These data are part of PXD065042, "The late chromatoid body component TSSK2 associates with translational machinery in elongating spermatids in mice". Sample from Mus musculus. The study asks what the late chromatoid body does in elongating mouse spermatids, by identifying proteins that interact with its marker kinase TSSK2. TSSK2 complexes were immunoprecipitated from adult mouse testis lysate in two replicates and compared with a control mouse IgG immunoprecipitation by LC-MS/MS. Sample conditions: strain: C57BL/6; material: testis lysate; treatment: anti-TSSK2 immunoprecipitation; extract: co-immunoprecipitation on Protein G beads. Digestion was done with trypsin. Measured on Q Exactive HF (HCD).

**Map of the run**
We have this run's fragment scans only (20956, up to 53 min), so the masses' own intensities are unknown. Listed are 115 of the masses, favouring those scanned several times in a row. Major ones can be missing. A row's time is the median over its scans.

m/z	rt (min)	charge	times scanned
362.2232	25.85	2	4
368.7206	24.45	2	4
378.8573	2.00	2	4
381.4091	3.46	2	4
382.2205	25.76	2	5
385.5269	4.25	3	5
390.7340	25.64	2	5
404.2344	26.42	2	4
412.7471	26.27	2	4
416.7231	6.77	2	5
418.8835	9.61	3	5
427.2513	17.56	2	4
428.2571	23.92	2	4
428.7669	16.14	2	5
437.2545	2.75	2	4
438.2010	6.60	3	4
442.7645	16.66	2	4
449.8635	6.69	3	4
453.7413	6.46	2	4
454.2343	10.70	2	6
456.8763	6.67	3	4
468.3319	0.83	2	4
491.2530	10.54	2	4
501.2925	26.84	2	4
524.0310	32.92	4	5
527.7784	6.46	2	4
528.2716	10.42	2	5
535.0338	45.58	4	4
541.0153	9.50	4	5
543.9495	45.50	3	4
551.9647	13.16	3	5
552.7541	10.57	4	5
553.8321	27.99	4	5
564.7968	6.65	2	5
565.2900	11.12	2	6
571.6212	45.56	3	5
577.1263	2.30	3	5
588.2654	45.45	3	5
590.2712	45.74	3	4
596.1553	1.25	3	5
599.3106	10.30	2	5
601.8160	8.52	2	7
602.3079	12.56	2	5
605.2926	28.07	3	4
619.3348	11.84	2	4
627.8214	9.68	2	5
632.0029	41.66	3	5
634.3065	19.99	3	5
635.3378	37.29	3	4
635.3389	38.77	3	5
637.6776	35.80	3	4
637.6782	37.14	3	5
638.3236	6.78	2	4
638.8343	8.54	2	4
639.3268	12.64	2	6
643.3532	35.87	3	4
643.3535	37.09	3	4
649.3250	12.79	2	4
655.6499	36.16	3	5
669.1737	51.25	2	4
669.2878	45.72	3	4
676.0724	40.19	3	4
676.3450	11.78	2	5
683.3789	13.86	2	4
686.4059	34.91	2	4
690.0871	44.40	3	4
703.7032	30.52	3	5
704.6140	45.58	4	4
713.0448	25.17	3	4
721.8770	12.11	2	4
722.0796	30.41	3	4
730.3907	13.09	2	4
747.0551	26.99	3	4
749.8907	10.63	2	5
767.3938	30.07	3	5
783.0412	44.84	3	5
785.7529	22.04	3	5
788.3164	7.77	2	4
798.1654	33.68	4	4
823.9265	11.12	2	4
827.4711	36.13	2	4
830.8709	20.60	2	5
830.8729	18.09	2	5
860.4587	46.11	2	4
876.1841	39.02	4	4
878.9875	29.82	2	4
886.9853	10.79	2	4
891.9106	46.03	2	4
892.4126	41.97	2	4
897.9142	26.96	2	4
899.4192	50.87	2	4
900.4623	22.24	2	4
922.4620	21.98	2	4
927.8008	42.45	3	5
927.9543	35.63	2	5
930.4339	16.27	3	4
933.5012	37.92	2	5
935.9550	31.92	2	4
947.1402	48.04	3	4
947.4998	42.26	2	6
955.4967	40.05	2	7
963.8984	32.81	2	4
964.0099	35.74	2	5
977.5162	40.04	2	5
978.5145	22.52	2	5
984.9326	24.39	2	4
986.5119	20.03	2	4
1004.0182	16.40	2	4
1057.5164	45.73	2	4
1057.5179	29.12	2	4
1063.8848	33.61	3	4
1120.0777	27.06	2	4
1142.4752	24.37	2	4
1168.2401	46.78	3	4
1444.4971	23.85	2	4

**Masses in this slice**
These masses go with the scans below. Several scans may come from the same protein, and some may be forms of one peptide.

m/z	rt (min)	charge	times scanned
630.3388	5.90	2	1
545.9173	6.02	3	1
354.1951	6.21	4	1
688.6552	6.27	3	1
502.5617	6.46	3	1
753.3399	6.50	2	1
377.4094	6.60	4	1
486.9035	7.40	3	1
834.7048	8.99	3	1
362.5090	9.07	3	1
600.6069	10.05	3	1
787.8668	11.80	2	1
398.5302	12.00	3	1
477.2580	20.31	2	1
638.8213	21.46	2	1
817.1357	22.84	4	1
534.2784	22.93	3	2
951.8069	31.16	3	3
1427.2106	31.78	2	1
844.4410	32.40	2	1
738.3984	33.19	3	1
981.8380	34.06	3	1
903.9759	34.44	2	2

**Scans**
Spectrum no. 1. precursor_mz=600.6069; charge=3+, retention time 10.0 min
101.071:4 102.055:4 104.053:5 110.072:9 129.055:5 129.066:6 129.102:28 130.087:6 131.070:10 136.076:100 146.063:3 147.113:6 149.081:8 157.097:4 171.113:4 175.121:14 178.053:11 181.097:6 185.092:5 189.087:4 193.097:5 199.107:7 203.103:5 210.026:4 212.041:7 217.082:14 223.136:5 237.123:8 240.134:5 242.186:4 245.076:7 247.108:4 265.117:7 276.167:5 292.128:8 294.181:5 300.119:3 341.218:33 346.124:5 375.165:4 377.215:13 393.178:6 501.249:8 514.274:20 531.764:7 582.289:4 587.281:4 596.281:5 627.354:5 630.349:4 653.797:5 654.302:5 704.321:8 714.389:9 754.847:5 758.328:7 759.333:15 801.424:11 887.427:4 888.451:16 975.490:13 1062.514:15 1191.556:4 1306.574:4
Top candidate: AGYTTDESSSSSLHTTR
Confidence in the match: secure
Competing matches: none
From: FMR1 autosomal homolog 2 (Fxr2, A0A991EKZ2)
Peak annotations:
* 101.071 = a2
* 102.055 = immonium E
* 110.072 = immonium H
* 129.066 = b2
* 136.076 = immonium Y
* 175.121 = y1
* 185.092 = int. TT-H2O
* 189.087 = int. TD-CO
* 203.103 = int. TT
* 217.082 = int. TD
* 237.123 = int. YT-CO
* 245.076 = int. DE
* 247.108 = int. YT-H2O
* 265.117 = int. YT
* 276.167 = y2
* 292.128 = b3
* 346.124 = int. TDE
* 375.165 = b4-H2O
* 377.215 = y3
* 393.178 = b4
* 514.274 = y4
* 531.764 = y10++
* 587.281 = y11-H2O++
* 596.281 = y11++
* 627.354 = y5
* 653.797 = y12++
* 654.302 = y12++ iso1
* 704.321 = y13++
* 714.389 = y6
* 754.847 = y14++
* 801.424 = y7
* 888.451 = y8
* 975.490 = y9
* 1062.514 = y10
* 1191.556 = y11
* 1306.574 = y12

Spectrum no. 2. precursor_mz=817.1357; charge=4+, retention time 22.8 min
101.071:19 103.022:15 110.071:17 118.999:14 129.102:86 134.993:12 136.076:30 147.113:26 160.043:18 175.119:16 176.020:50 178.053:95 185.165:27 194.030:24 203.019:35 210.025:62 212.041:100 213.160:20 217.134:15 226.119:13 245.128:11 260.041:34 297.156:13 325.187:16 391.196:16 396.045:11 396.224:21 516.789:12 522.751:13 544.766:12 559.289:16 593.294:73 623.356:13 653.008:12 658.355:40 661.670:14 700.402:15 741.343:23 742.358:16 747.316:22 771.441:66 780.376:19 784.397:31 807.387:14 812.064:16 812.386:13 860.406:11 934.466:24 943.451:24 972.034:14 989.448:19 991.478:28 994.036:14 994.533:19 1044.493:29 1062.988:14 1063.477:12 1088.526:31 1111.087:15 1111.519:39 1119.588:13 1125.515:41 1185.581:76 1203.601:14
Top candidate: SSGREETPVTPFEESTEEEREQEEAAALK
Confidence in the match: probable
Competing matches: none
From: Sperm surface protein Sp17 (Spa17, Q62252)
Peak annotations:
* 101.071 = immonium Q
* 129.102 = y1-H2O
* 147.113 = y1
* 522.751 = b10++
* 741.343 = y19+++
* 747.316 = b7
* 860.406 = y15++
* 943.451 = b9
* 989.448 = y17++
* 1044.493 = b10
* 1062.988 = y18++
* 1111.519 = y19++

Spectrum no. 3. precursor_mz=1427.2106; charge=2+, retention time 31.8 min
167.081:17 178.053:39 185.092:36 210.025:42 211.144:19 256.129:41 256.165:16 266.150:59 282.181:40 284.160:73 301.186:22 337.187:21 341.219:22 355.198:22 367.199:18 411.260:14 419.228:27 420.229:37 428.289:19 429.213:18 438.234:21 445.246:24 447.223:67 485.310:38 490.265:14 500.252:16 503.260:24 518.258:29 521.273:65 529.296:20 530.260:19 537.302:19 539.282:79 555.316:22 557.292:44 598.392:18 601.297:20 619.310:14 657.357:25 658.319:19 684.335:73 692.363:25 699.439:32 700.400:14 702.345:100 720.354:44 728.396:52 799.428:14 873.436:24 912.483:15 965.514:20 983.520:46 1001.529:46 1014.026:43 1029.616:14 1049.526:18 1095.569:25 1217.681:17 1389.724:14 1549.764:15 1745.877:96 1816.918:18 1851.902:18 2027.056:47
Top candidate: TTAPSVYPLVPGC(cam)SDTSGSSVTLGC(cam)LVK
Confidence in the match: uncertain
Competing matches: none
From: Ig gamma-3 chain C region (P03987), if the peptide is right
Peak annotations:
* 185.092 = b2-H2O
* 256.129 = b3-H2O
* 529.296 = a6
* 539.282 = b6-H2O
* 557.292 = b6
* 692.363 = a7
* 702.345 = b7-H2O
* 720.354 = b7
* 912.483 = b9-H2O

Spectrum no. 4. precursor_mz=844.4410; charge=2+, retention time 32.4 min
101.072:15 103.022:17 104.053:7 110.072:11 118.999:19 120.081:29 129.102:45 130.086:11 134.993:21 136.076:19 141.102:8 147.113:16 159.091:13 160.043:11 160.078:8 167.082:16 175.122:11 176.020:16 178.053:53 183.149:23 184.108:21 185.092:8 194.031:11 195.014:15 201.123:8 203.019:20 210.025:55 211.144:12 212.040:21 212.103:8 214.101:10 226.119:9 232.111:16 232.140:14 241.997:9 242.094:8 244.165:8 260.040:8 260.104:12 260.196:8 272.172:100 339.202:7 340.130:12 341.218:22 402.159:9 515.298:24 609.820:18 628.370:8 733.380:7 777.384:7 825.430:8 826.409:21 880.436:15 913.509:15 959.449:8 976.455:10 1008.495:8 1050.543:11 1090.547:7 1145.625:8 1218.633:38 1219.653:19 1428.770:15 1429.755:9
Top candidate: QMPLPAGIYNLDDLK
Confidence in the match: probable
Competing matches: none
From: General transcription and DNA repair factor IIH helicase subunit XPD (Ercc2, O08811)
Peak annotations:
* 101.072 = a1
* 104.053 = immonium M
* 129.102 = y1-H2O
* 130.086 = y1-NH3
* 136.076 = immonium Y
* 147.113 = y1
* 226.119 = int. PAG
* 232.111 = a2
* 242.094 = b2-H2O
* 260.104 = b2
* 260.196 = y2
* 339.202 = int. LPAG
* 340.130 = b3-NH3
* 609.820 = y11++
* 880.436 = y7
* 1050.543 = y9
* 1218.633 = y11
* 1428.770 = y13

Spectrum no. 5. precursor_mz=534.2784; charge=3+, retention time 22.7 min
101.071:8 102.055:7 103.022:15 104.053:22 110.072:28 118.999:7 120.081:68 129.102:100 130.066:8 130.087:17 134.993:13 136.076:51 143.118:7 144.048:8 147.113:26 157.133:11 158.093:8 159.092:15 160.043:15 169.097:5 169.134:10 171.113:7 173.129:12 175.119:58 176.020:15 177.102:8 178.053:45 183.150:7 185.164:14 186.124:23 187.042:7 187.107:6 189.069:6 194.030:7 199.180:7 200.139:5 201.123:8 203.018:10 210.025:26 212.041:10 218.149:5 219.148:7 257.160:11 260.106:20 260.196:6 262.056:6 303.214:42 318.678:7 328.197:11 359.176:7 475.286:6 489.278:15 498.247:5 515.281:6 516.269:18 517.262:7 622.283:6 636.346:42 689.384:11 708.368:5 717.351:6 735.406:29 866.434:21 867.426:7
Top candidate: GKTDYGLMVFADKR
Confidence in the match: secure
Competing matches: none
From: General transcription and DNA repair factor IIH helicase subunit XPD (Ercc2, O08811)
Peak annotations:
* 104.053 = immonium M
* 120.081 = immonium F
* 136.076 = immonium Y
* 158.093 = y1-NH3
* 169.097 = b2-NH3
* 175.119 = y1
* 186.124 = b2
* 303.214 = y2
* 318.678 = y5++
* 489.278 = y4
* 622.283 = b6
* 636.346 = y5
* 717.351 = b7-H2O

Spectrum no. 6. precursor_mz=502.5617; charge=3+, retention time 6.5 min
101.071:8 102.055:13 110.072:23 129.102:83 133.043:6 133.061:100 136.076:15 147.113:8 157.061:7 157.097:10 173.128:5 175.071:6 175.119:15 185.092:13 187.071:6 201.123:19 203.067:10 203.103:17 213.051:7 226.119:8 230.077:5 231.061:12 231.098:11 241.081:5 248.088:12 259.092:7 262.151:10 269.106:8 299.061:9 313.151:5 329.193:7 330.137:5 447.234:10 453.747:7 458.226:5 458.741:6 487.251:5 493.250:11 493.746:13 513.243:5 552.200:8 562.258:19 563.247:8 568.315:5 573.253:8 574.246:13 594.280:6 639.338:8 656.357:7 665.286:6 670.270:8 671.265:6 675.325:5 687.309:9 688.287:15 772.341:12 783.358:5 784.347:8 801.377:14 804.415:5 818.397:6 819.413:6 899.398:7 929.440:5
Top candidate: SDKNENLKEEADN
Confidence in the match: secure
Competing matches: none
From: Sperm surface protein Sp17 (Spa17, Q62252)
Peak annotations:
* 102.055 = immonium E
* 133.061 = y1
* 175.071 = a2
* 203.067 = b2
* 230.077 = y2-H2O
* 231.061 = y2-NH3
* 248.088 = y2
* 313.151 = b3-H2O
* 458.226 = int. KEEA
* 574.246 = b5
* 594.280 = b10++
* 670.270 = b6-H2O
* 671.265 = b6-NH3
* 687.309 = b12++
* 688.287 = b6
* 783.358 = b7-H2O
* 784.347 = b7-NH3
* 801.377 = b7
* 818.397 = y7

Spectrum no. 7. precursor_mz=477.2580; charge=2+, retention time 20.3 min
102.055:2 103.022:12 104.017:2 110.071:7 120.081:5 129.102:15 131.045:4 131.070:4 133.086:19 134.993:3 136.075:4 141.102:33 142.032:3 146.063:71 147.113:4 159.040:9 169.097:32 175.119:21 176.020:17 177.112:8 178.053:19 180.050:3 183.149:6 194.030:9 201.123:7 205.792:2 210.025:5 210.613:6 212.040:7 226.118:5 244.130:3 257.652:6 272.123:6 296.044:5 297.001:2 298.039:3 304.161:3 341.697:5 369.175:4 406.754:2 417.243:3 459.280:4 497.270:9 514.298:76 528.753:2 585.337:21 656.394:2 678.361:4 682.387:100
Top candidate: no confident match

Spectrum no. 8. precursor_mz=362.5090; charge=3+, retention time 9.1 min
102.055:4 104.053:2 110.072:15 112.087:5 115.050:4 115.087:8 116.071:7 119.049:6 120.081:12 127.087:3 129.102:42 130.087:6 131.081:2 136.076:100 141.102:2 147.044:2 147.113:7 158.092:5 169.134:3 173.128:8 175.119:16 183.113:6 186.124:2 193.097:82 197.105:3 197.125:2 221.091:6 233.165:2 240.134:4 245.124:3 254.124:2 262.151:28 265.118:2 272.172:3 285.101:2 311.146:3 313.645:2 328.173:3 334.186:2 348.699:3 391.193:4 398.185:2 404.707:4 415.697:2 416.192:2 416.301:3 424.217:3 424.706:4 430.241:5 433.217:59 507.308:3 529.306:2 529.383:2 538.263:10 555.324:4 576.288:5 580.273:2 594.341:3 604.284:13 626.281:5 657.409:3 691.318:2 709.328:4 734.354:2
Top candidate: GYGGGRFESR
Confidence in the match: secure
Competing matches: none
From: Cold-inducible RNA-binding protein (Cirbp, P60824)
Peak annotations:
* 102.055 = immonium E
* 112.087 = immonium R-NH3
* 115.050 = int. GG
* 120.081 = immonium F
* 136.076 = immonium Y
* 158.092 = y1-NH3
* 175.119 = y1
* 193.097 = a2
* 221.091 = b2
* 245.124 = y2-NH3
* 262.151 = y2
* 328.173 = int. GGGR
* 391.193 = y3
* 404.707 = y7++
* 424.706 = y8-NH3++
* 433.217 = y8++
* 538.263 = y4
* 734.354 = y6-NH3

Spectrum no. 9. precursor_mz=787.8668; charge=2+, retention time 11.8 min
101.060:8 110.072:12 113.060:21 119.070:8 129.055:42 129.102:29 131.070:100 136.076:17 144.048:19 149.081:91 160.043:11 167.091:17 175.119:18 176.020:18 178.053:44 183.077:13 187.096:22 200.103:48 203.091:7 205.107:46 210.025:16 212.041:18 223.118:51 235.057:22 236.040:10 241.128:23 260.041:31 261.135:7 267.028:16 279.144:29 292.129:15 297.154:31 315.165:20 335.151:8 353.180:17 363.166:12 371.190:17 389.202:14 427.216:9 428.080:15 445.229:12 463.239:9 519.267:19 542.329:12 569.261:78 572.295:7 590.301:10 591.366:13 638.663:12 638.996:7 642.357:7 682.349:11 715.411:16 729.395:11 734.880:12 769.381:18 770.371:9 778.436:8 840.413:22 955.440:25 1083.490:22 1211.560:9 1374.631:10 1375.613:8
Top candidate: AQYQQDASLPHC(cam)R as its M+1 isotope
Confidence in the match: secure
Competing matches: none
From: General transcription and DNA repair factor IIH helicase subunit XPD (Ercc2, O08811)
Peak annotations:
* 110.072 = immonium H
* 136.076 = immonium Y
* 175.119 = y1
* 183.077 = b2-NH3
* 200.103 = b2
* 335.151 = y2
* 363.166 = b3
* 569.261 = y4
* 682.349 = y5
* 769.381 = y6
* 840.413 = y7
* 955.440 = y8
* 1083.490 = y9
* 1211.560 = y10
* 1374.631 = y11

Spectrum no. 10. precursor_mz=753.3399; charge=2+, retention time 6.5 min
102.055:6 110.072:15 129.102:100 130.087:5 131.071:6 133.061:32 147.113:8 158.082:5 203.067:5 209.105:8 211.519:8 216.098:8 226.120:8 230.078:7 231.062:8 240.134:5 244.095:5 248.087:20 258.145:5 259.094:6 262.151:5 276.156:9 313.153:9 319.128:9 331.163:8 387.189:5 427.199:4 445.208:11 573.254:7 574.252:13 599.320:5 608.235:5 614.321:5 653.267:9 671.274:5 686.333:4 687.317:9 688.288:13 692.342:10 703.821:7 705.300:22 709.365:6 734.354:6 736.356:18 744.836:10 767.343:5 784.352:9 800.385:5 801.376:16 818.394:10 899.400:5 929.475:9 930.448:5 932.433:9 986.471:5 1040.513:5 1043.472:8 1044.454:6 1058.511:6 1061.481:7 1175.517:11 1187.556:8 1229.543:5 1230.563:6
Same neutral mass as scan 6, in a different charge state and at about the same time. The peaks in common include that scan's b2, b5, b6, b7, b12++, y1, y2 and y7.
Top candidate: SDKNENLKEEADN
Confidence in the match: secure
Competing matches: none
From: Sperm surface protein Sp17 (Spa17, Q62252)
Peak annotations:
* 102.055 = immonium E
* 133.061 = y1
* 203.067 = b2
* 216.098 = int. NE-CO
* 230.078 = y2-H2O
* 231.062 = y2-NH3
* 240.134 = int. KE-H2O
* 244.095 = int. NE
* 248.087 = y2
* 258.145 = int. KE
* 259.094 = int. EE
* 313.153 = b3-H2O
* 319.128 = y3
* 331.163 = b3
* 387.189 = int. KEE
* 427.199 = b4-H2O
* 445.208 = b4
* 574.252 = b5
* 671.274 = b6-NH3
* 687.317 = b12++
* 688.288 = b6
* 705.300 = y6
* 744.836 = p-NH3++
* 784.352 = b7-NH3
* 800.385 = y7-H2O
* 801.376 = b7
* 818.394 = y7
* 929.475 = b8
* 932.433 = y8
* 1040.513 = b9-H2O
* 1043.472 = y9-H2O
* 1044.454 = y9-NH3
* 1058.511 = b9
* 1061.481 = y9
* 1175.517 = y10
* 1187.556 = b10

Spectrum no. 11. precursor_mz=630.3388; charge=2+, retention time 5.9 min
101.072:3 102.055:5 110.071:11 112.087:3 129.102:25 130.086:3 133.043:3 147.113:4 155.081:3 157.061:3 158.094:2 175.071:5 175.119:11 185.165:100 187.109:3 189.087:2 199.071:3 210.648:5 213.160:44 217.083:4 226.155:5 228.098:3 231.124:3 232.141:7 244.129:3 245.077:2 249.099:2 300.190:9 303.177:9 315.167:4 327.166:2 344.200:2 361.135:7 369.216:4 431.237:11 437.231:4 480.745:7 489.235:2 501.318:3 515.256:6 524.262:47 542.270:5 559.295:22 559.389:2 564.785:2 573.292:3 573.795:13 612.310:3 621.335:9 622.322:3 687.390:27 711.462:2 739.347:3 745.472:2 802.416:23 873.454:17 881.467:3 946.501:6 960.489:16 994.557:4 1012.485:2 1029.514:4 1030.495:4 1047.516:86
Top candidate: LVSSADKQQAGR
Confidence in the match: secure
Competing matches: none
From: Transmembrane and coiled-coil domain protein 3 (Tmcc3, Q8R310)
Peak annotations:
* 101.072 = immonium Q
* 112.087 = immonium R-NH3
* 157.061 = int. SS-H2O
* 158.094 = y1-NH3
* 175.071 = int. SS
* 175.119 = y1
* 185.165 = a2
* 187.109 = int. VS
* 213.160 = b2
* 232.141 = y2
* 244.129 = int. DK
* 300.190 = b3
* 303.177 = y3
* 315.167 = int. ADK
* 344.200 = y6++
* 361.135 = int. SSAD
* 369.216 = b4-H2O
* 431.237 = y4
* 437.231 = y8++
* 480.745 = y9++
* 515.256 = y10-H2O++
* 524.262 = y10++
* 542.270 = y5-NH3
* 559.295 = y5
* 573.292 = b6
* 573.795 = y11++
* 621.335 = p-H2O++
* 687.390 = y6
* 802.416 = y7
* 873.454 = y8
* 960.489 = y9
* 1029.514 = y10-H2O
* 1030.495 = y10-NH3
* 1047.516 = y10

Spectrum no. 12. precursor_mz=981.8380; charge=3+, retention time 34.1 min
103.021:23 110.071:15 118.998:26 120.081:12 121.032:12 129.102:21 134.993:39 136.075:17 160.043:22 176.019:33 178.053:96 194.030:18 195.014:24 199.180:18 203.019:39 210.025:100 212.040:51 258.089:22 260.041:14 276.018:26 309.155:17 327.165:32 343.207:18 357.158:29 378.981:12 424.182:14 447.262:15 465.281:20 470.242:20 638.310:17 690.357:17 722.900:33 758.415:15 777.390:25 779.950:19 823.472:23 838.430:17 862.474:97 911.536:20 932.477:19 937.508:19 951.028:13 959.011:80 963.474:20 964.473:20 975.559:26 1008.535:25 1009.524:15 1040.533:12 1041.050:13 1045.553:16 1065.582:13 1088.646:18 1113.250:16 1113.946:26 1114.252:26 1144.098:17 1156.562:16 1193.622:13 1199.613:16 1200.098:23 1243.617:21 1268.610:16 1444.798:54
Top candidate: ETPTQVGNGGDTEVLPC(cam)VLLPLADKYR as its M+1 isotope
Confidence in the match: uncertain
Competing matches: none
From: Junctional cadherin 5-associated protein (Jcad, Q5DTX6), if the peptide is right
Peak annotations:
* 136.075 = immonium Y
* 638.310 = b6-H2O
* 722.900 = y12++
* 862.474 = y7
* 975.559 = y8
* 1088.646 = y9
* 1144.098 = y21++
* 1193.622 = y22++
* 1444.798 = y12

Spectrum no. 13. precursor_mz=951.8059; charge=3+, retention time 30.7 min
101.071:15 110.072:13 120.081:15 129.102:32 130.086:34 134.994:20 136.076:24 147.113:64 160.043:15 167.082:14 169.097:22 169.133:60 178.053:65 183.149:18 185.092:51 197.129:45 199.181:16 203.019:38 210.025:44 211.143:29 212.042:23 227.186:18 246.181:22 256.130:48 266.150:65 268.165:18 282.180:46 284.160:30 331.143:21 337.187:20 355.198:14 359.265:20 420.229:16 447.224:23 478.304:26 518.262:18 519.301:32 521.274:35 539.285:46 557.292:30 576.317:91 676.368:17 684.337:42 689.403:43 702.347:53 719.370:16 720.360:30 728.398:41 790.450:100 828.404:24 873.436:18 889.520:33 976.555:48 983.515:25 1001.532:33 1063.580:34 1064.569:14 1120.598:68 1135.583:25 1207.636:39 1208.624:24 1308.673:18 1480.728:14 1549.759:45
Top candidate: TTAPSVYPLVPGC(cam)SDTSGSSVTLGC(cam)LVK
Confidence in the match: secure
Competing matches: none
From: Ig gamma-3 chain C region (P03987)
Peak annotations:
* 129.102 = y1-H2O
* 130.086 = y1-NH3
* 136.076 = immonium Y
* 147.113 = y1
* 169.097 = int. AP
* 169.133 = int. VP-CO
* 183.149 = int. PL-CO
* 185.092 = b2-H2O
* 197.129 = int. VP
* 211.143 = int. PL
* 246.181 = y2
* 256.130 = b3-H2O
* 266.150 = int. PSV-H2O
* 284.160 = int. PSV
* 331.143 = int. LGC(cam)
* 355.198 = int. APSV
* 359.265 = y3
* 447.224 = int. PSVY
* 519.301 = y4
* 539.285 = b6-H2O
* 557.292 = b6
* 576.317 = y5
* 689.403 = y6
* 702.347 = b7-H2O
* 720.360 = b7
* 790.450 = y7
* 889.520 = y8
* 976.555 = y9
* 1063.580 = y10
* 1120.598 = y11
* 1207.636 = y12
* 1308.673 = y13

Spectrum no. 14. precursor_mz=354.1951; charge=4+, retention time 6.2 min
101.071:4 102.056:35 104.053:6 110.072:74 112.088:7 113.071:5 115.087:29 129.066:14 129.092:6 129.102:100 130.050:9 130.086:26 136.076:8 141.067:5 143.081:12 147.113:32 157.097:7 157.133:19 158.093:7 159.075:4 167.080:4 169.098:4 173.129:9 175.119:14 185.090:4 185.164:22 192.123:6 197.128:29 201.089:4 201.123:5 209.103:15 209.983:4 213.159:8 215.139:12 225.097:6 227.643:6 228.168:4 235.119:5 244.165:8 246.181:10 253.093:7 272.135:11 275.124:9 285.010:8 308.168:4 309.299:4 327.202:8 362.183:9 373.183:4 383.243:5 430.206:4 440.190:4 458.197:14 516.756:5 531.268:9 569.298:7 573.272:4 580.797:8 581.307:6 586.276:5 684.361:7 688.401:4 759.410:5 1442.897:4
Top candidate: EIHHSLKDAHVK
Confidence in the match: probable
Competing matches: none
From: Transmembrane and coiled-coil domain protein 3 (Tmcc3, Q8R310)
Peak annotations:
* 102.056 = a1
* 110.072 = immonium H
* 129.102 = y1-H2O
* 130.086 = y1-NH3
* 147.113 = y1
* 192.123 = y3++
* 215.139 = a2
* 227.643 = y4++
* 246.181 = y2
* 362.183 = b3-H2O
* 383.243 = y3
* 569.298 = y5
* 586.276 = b5-H2O

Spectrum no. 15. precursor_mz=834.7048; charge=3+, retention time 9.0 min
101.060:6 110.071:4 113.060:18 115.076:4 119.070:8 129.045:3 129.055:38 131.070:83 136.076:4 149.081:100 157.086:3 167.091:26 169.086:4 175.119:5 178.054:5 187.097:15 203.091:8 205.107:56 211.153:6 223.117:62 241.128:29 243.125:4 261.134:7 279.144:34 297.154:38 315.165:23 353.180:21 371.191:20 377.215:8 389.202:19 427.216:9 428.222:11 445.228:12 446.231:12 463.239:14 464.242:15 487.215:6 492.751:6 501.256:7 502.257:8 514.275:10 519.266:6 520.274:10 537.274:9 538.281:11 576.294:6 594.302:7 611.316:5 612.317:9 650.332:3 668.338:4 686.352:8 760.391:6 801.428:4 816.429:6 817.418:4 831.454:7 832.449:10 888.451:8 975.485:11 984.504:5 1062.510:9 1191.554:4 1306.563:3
Against scan 1, this peptide measures about 702.29 Da heavier. Shared peaks include that scan's y3, y4, y7, y8, y9, y10, y11 and y12.
Top candidate: GGSGGGSDKAGYTTDESSSSSLHTTR
Confidence in the match: probable
Competing matches: none
From: FMR1 autosomal homolog 2 (Fxr2, A0A991EKZ2)
Peak annotations:
* 110.071 = immonium H
* 136.076 = immonium Y
* 175.119 = y1
* 377.215 = y3
* 514.275 = y4
* 801.428 = y7
* 888.451 = y8
* 975.485 = y9
* 1062.510 = y10
* 1191.554 = y11
* 1306.563 = y12

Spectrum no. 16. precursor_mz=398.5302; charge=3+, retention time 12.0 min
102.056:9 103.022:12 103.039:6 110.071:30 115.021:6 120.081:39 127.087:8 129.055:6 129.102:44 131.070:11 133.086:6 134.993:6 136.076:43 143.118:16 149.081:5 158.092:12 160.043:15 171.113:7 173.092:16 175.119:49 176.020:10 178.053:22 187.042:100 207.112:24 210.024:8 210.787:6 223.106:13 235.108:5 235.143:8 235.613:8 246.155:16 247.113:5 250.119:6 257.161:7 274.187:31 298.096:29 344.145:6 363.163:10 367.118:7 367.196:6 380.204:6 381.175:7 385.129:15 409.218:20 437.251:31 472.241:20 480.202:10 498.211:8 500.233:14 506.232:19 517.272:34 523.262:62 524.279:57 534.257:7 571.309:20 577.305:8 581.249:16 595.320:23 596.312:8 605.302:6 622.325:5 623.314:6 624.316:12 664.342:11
Top candidate: C(cam)HSLTASYVR
Confidence in the match: secure
Competing matches: none
From: General transcription and DNA repair factor IIH helicase subunit XPD (Ercc2, O08811)
Peak annotations:
* 110.071 = immonium H
* 136.076 = immonium Y
* 158.092 = y1-NH3
* 175.119 = y1
* 257.161 = y2-NH3
* 274.187 = y2
* 298.096 = b2
* 367.118 = b3-H2O
* 385.129 = b3
* 437.251 = y3
* 480.202 = b4-H2O
* 498.211 = b4
* 517.272 = y9++
* 524.279 = y4
* 577.305 = y5-H2O
* 581.249 = b5-H2O
* 595.320 = y5
Likely also present: VKEDVVNYAR/3 at m/z 398.22, with y2 246.155, y3 409.218, b4 472.241, y4 523.262, b5 571.309

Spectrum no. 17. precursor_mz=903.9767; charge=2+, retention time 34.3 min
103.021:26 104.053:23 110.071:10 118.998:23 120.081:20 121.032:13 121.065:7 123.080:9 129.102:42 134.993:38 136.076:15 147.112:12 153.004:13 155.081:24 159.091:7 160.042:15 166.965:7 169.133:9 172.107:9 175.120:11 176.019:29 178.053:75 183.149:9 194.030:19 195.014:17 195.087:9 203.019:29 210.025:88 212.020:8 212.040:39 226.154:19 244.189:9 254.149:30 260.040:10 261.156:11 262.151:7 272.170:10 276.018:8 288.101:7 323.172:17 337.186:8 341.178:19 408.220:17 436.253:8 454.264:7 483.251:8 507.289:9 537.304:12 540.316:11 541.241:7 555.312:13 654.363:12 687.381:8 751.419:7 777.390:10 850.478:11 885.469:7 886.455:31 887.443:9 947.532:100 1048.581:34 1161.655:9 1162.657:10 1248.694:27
Top candidate: SSMPGVSLTPPVFVFNK
Confidence in the match: secure
Competing matches: none
From: Transmembrane and coiled-coil domain protein 3 (Tmcc3, Q8R310)
Peak annotations:
* 104.053 = immonium M
* 120.081 = immonium F
* 129.102 = y1-H2O
* 147.112 = y1
* 254.149 = int. PGV
* 261.156 = y2
* 288.101 = b3-H2O
* 341.178 = int. PGVS
* 408.220 = y3
* 454.264 = int. PGVSL
* 507.289 = y4
* 540.316 = int. PPVFV
* 541.241 = b6-H2O
* 555.312 = int. PGVSLT
* 654.363 = y5
* 687.381 = int. PPVFVF
* 751.419 = y14++
* 850.478 = y7
* 947.532 = y8
* 1048.581 = y9
* 1161.655 = y10
* 1162.657 = y10 iso1
* 1248.694 = y11

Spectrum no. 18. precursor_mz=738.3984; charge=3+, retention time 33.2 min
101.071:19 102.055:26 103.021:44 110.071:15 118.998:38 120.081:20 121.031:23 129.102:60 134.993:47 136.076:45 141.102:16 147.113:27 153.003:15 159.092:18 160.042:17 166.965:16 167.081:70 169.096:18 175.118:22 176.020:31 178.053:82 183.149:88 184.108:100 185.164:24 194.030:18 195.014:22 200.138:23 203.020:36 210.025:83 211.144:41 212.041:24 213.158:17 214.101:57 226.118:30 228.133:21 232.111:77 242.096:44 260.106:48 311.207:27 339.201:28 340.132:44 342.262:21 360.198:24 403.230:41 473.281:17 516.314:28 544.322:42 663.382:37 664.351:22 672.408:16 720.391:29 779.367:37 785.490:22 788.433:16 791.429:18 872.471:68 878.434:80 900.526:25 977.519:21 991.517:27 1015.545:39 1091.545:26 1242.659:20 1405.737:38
Relative to scan 4, the neutral mass is about 525.31 Da heavier. Recurring here: scan 4's b2. Shifted by that mass, divided by the ion's charge: scan 4's y1 to 672.408 (y6 here), y2 to 785.490 (y7 here), y7 to 1405.737 (y12 here), y11++ to 872.471 (y16++ here).
Top candidate: QMPLPAGIYNLDDLKALGQR
Confidence in the match: secure
Competing matches: none
From: General transcription and DNA repair factor IIH helicase subunit XPD (Ercc2, O08811)
Peak annotations:
* 101.071 = a1
* 136.076 = immonium Y
* 175.118 = y1
* 226.118 = int. PAG
* 232.111 = a2
* 242.096 = b2-H2O
* 260.106 = b2
* 339.201 = int. LPAG
* 340.132 = b3-NH3
* 360.198 = y3
* 473.281 = y4
* 544.322 = y5
* 672.408 = y6
* 785.490 = y7
* 788.433 = y14++
* 872.471 = y16++
* 900.526 = y8
* 1015.545 = y9
* 1242.659 = y11
* 1405.737 = y12

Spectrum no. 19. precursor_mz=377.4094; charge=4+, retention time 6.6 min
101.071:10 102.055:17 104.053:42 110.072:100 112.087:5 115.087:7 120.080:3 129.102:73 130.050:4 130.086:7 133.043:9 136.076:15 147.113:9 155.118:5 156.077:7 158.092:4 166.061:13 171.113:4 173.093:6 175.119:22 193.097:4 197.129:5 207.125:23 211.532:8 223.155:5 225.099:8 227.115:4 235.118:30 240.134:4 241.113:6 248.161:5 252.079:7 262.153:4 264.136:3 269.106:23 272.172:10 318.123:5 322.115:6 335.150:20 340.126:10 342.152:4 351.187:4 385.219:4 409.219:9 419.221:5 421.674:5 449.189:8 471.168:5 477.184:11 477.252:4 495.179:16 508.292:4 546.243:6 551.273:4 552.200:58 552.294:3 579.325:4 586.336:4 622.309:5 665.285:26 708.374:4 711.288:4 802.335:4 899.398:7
Top candidate: MHSDHPHIGC(cam)C(cam)R
Confidence in the match: secure
Competing matches: none
From: Spermatogenesis-associated protein 6 (Spata6, Q3U6K5)
Peak annotations:
* 104.053 = immonium M
* 110.072 = immonium H
* 112.087 = immonium R-NH3
* 133.043 = immonium C(cam)
* 158.092 = y1-NH3
* 171.113 = int. IG
* 175.119 = y1
* 207.125 = int. HP-CO
* 225.099 = int. HS
* 235.118 = int. HP
* 241.113 = a2
* 269.106 = b2
* 318.123 = y2-NH3
* 322.115 = int. HSD-H2O
* 335.150 = y2
* 340.126 = int. HSD
* 421.674 = b7++
* 471.168 = b4
* 477.184 = int. HSDH
* 495.179 = y3
* 552.200 = y4
* 665.285 = y5
* 802.335 = y6
* 899.398 = y7

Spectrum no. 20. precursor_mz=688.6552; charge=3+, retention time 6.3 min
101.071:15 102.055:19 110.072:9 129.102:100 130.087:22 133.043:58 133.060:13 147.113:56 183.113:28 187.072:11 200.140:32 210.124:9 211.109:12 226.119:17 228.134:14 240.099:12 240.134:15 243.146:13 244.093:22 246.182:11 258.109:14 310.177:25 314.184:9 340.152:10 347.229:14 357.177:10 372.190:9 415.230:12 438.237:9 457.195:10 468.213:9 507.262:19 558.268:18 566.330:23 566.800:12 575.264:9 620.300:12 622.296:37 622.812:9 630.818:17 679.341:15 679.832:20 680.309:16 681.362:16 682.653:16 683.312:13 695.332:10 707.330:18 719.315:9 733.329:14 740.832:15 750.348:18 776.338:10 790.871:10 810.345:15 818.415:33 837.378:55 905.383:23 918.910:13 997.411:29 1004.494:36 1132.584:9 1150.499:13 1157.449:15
Top candidate: QVEQVDSKGEEQSSGNSQK
Confidence in the match: probable
Competing matches: none
From: ATP-dependent DNA helicase Q1 (Recql, Q9Z129)
Peak annotations:
* 101.071 = a1
* 102.055 = immonium E
* 129.102 = y1-H2O
* 130.087 = y1-NH3
* 147.113 = y1
* 200.140 = a2
* 210.124 = b2-H2O
* 211.109 = b2-NH3
* 228.134 = b2
* 340.152 = b3-NH3
* 357.177 = b3
* 468.213 = b4-NH3
* 620.300 = y6
* 682.653 = p-H2O+++
* 683.312 = y13++
* 707.330 = y7
* 740.832 = y14++
* 918.910 = y17++
* 1150.499 = y11
Likely also present: NKATC(cam)GSGEC(cam)C(cam)SQDC(cam)TVK/3 at m/z 687.94, with b2 243.146, y2 246.182, b3 314.184, y3 347.229, b4 415.230, y4 507.262, b5 575.264, b7 719.315, y6 750.348, b8 776.338, y7 837.378, b9 905.383, y8 997.411

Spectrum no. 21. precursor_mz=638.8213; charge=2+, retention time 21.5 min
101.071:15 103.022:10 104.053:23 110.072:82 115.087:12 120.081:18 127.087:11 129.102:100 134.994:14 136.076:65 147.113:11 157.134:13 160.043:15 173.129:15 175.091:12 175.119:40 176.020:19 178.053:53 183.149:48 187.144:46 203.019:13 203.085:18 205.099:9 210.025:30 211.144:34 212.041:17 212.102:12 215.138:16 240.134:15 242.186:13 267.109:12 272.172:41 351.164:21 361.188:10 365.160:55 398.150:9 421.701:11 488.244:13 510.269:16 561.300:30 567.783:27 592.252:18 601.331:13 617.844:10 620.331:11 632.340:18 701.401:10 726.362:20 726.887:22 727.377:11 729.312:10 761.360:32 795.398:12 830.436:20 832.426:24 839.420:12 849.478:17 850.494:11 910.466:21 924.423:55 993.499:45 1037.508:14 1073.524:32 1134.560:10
Top candidate: AAPLYC(cam)LSEPR
Confidence in the match: secure
Competing matches: none
From: Junctional cadherin 5-associated protein (Jcad, Q5DTX6)
Peak annotations:
* 115.087 = a2
* 136.076 = immonium Y
* 175.119 = y1
* 240.134 = b3
* 272.172 = y2
* 488.244 = y4
* 567.783 = y9++
* 601.331 = y5
* 761.360 = y6
* 924.423 = y7
* 1037.508 = y8
* 1134.560 = y9

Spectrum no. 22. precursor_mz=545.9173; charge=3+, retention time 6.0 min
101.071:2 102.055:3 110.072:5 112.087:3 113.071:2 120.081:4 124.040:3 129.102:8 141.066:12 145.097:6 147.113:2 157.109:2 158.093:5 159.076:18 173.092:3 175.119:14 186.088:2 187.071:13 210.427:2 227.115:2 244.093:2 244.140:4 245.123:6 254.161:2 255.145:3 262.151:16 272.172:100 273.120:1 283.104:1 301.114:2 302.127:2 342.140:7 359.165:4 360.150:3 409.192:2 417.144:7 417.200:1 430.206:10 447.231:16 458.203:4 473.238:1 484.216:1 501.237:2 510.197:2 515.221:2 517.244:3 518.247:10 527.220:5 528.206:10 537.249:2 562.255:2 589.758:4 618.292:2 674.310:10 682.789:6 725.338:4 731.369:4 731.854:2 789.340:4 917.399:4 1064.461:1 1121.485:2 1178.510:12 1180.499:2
Top candidate: GEGGFQDHQHRDPR
Confidence in the match: probable
Competing matches: none
From: Junctional cadherin 5-associated protein (Jcad, Q5DTX6)
Peak annotations:
* 101.071 = immonium Q
* 102.055 = immonium E
* 110.072 = immonium H
* 112.087 = immonium R-NH3
* 120.081 = immonium F
* 157.109 = y1-H2O
* 158.093 = y1-NH3
* 159.076 = a2
* 175.119 = y1
* 187.071 = b2
* 244.093 = b3
* 254.161 = y2-H2O
* 255.145 = y2-NH3
* 272.172 = y2
* 273.120 = a4
* 283.104 = b4-H2O
* 301.114 = b4
* 409.192 = int. HRD
* 473.238 = y7++
* 537.249 = int. QHRD
* 682.789 = b12++
* 725.338 = y12++

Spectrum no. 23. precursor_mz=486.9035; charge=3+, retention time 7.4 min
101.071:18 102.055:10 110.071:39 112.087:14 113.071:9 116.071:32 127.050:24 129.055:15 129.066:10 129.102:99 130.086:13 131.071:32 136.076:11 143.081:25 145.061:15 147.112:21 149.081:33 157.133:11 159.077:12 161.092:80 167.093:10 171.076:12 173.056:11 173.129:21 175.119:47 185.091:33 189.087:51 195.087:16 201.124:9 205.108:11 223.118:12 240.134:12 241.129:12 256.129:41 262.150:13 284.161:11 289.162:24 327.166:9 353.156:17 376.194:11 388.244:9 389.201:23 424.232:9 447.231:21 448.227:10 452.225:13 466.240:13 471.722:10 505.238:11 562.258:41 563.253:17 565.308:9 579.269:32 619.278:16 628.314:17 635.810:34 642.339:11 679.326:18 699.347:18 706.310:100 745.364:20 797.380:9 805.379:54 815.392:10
Top candidate: TSLGTGHVSNSENR
Confidence in the match: secure
Competing matches: none
From: Junctional cadherin 5-associated protein (Jcad, Q5DTX6)
Peak annotations:
* 102.055 = immonium E
* 110.071 = immonium H
* 112.087 = immonium R-NH3
* 161.092 = a2
* 171.076 = b2-H2O
* 175.119 = y1
* 189.087 = b2
* 284.161 = b3-H2O
* 289.162 = y2
* 353.156 = int. GTGH
* 471.722 = y8++
* 505.238 = y4
* 579.269 = y11++
* 619.278 = y5
* 635.810 = y12++
* 679.326 = y13++
* 706.310 = y6
* 805.379 = y7

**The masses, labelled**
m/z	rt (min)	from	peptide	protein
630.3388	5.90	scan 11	LVSSADKQQAGR	Tmcc3
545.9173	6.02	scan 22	GEGGFQDHQHRDPR	Jcad
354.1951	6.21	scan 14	EIHHSLKDAHVK	Tmcc3
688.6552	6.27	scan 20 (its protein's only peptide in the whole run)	QVEQVDSKGEEQSSGNSQK	Recql (rests on one peptide)
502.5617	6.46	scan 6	SDKNENLKEEADN	Spa17
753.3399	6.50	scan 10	SDKNENLKEEADN	Spa17
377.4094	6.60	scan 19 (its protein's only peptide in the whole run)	MHSDHPHIGC(cam)C(cam)R	Spata6 (rests on one peptide)
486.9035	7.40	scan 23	TSLGTGHVSNSENR	Jcad
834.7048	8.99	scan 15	GGSGGGSDKAGYTTDESSSSSLHTTR	Fxr2
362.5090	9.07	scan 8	GYGGGRFESR	Cirbp
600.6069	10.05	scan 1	AGYTTDESSSSSLHTTR	Fxr2
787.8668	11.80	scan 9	AQYQQDASLPHC(cam)R as its M+1 isotope	Ercc2
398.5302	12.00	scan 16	C(cam)HSLTASYVR	Ercc2
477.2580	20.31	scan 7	unassigned	-
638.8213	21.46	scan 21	AAPLYC(cam)LSEPR	Jcad
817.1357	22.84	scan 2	SSGREETPVTPFEESTEEEREQEEAAALK	Spa17
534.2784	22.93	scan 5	GKTDYGLMVFADKR	Ercc2
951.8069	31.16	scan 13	TTAPSVYPLVPGC(cam)SDTSGSSVTLGC(cam)LVK	Ig gamma-3 chain C region (P03987)
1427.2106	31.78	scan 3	TTAPSVYPLVPGC(cam)SDTSGSSVTLGC(cam)LVK (uncertain)	Ig gamma-3 chain C region (P03987), if the peptide is right
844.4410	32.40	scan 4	QMPLPAGIYNLDDLK	Ercc2
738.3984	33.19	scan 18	QMPLPAGIYNLDDLKALGQR	Ercc2
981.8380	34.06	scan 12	ETPTQVGNGGDTEVLPC(cam)VLLPLADKYR as its M+1 isotope (uncertain)	Jcad, if the peptide is right
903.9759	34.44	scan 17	SSMPGVSLTPPVFVFNK	Tmcc3

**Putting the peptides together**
- Scans 1 and 15: 2 peptides of FMR1 autosomal homolog 2 (Fxr2, A0A991EKZ2). These scans cover residues 475-500 of its 749 residues.
- Scans 2, 6 and 10: 2 peptides of Sperm surface protein Sp17 (Spa17, Q62252). These scans cover residues 90-118 and 137-149 of its 149 residues.
- Scans 4, 5, 9, 16 and 18: 5 peptides of General transcription and DNA repair factor IIH helicase subunit XPD (Ercc2, O08811). These scans cover residues 134-156, 167-186 and 670-683 of its 760 residues.
- Scans 11, 14 and 17: 3 peptides of Transmembrane and coiled-coil domain protein 3 (Tmcc3, Q8R310). These scans cover residues 99-110, 162-173 and 186-202 of its 477 residues.
- Scans 21, 22 and 23: 3 peptides of Junctional cadherin 5-associated protein (Jcad, Q5DTX6). These scans cover residues 59-72, 304-317 and 968-978 of its 1320 residues. Scan 12 may belong here too.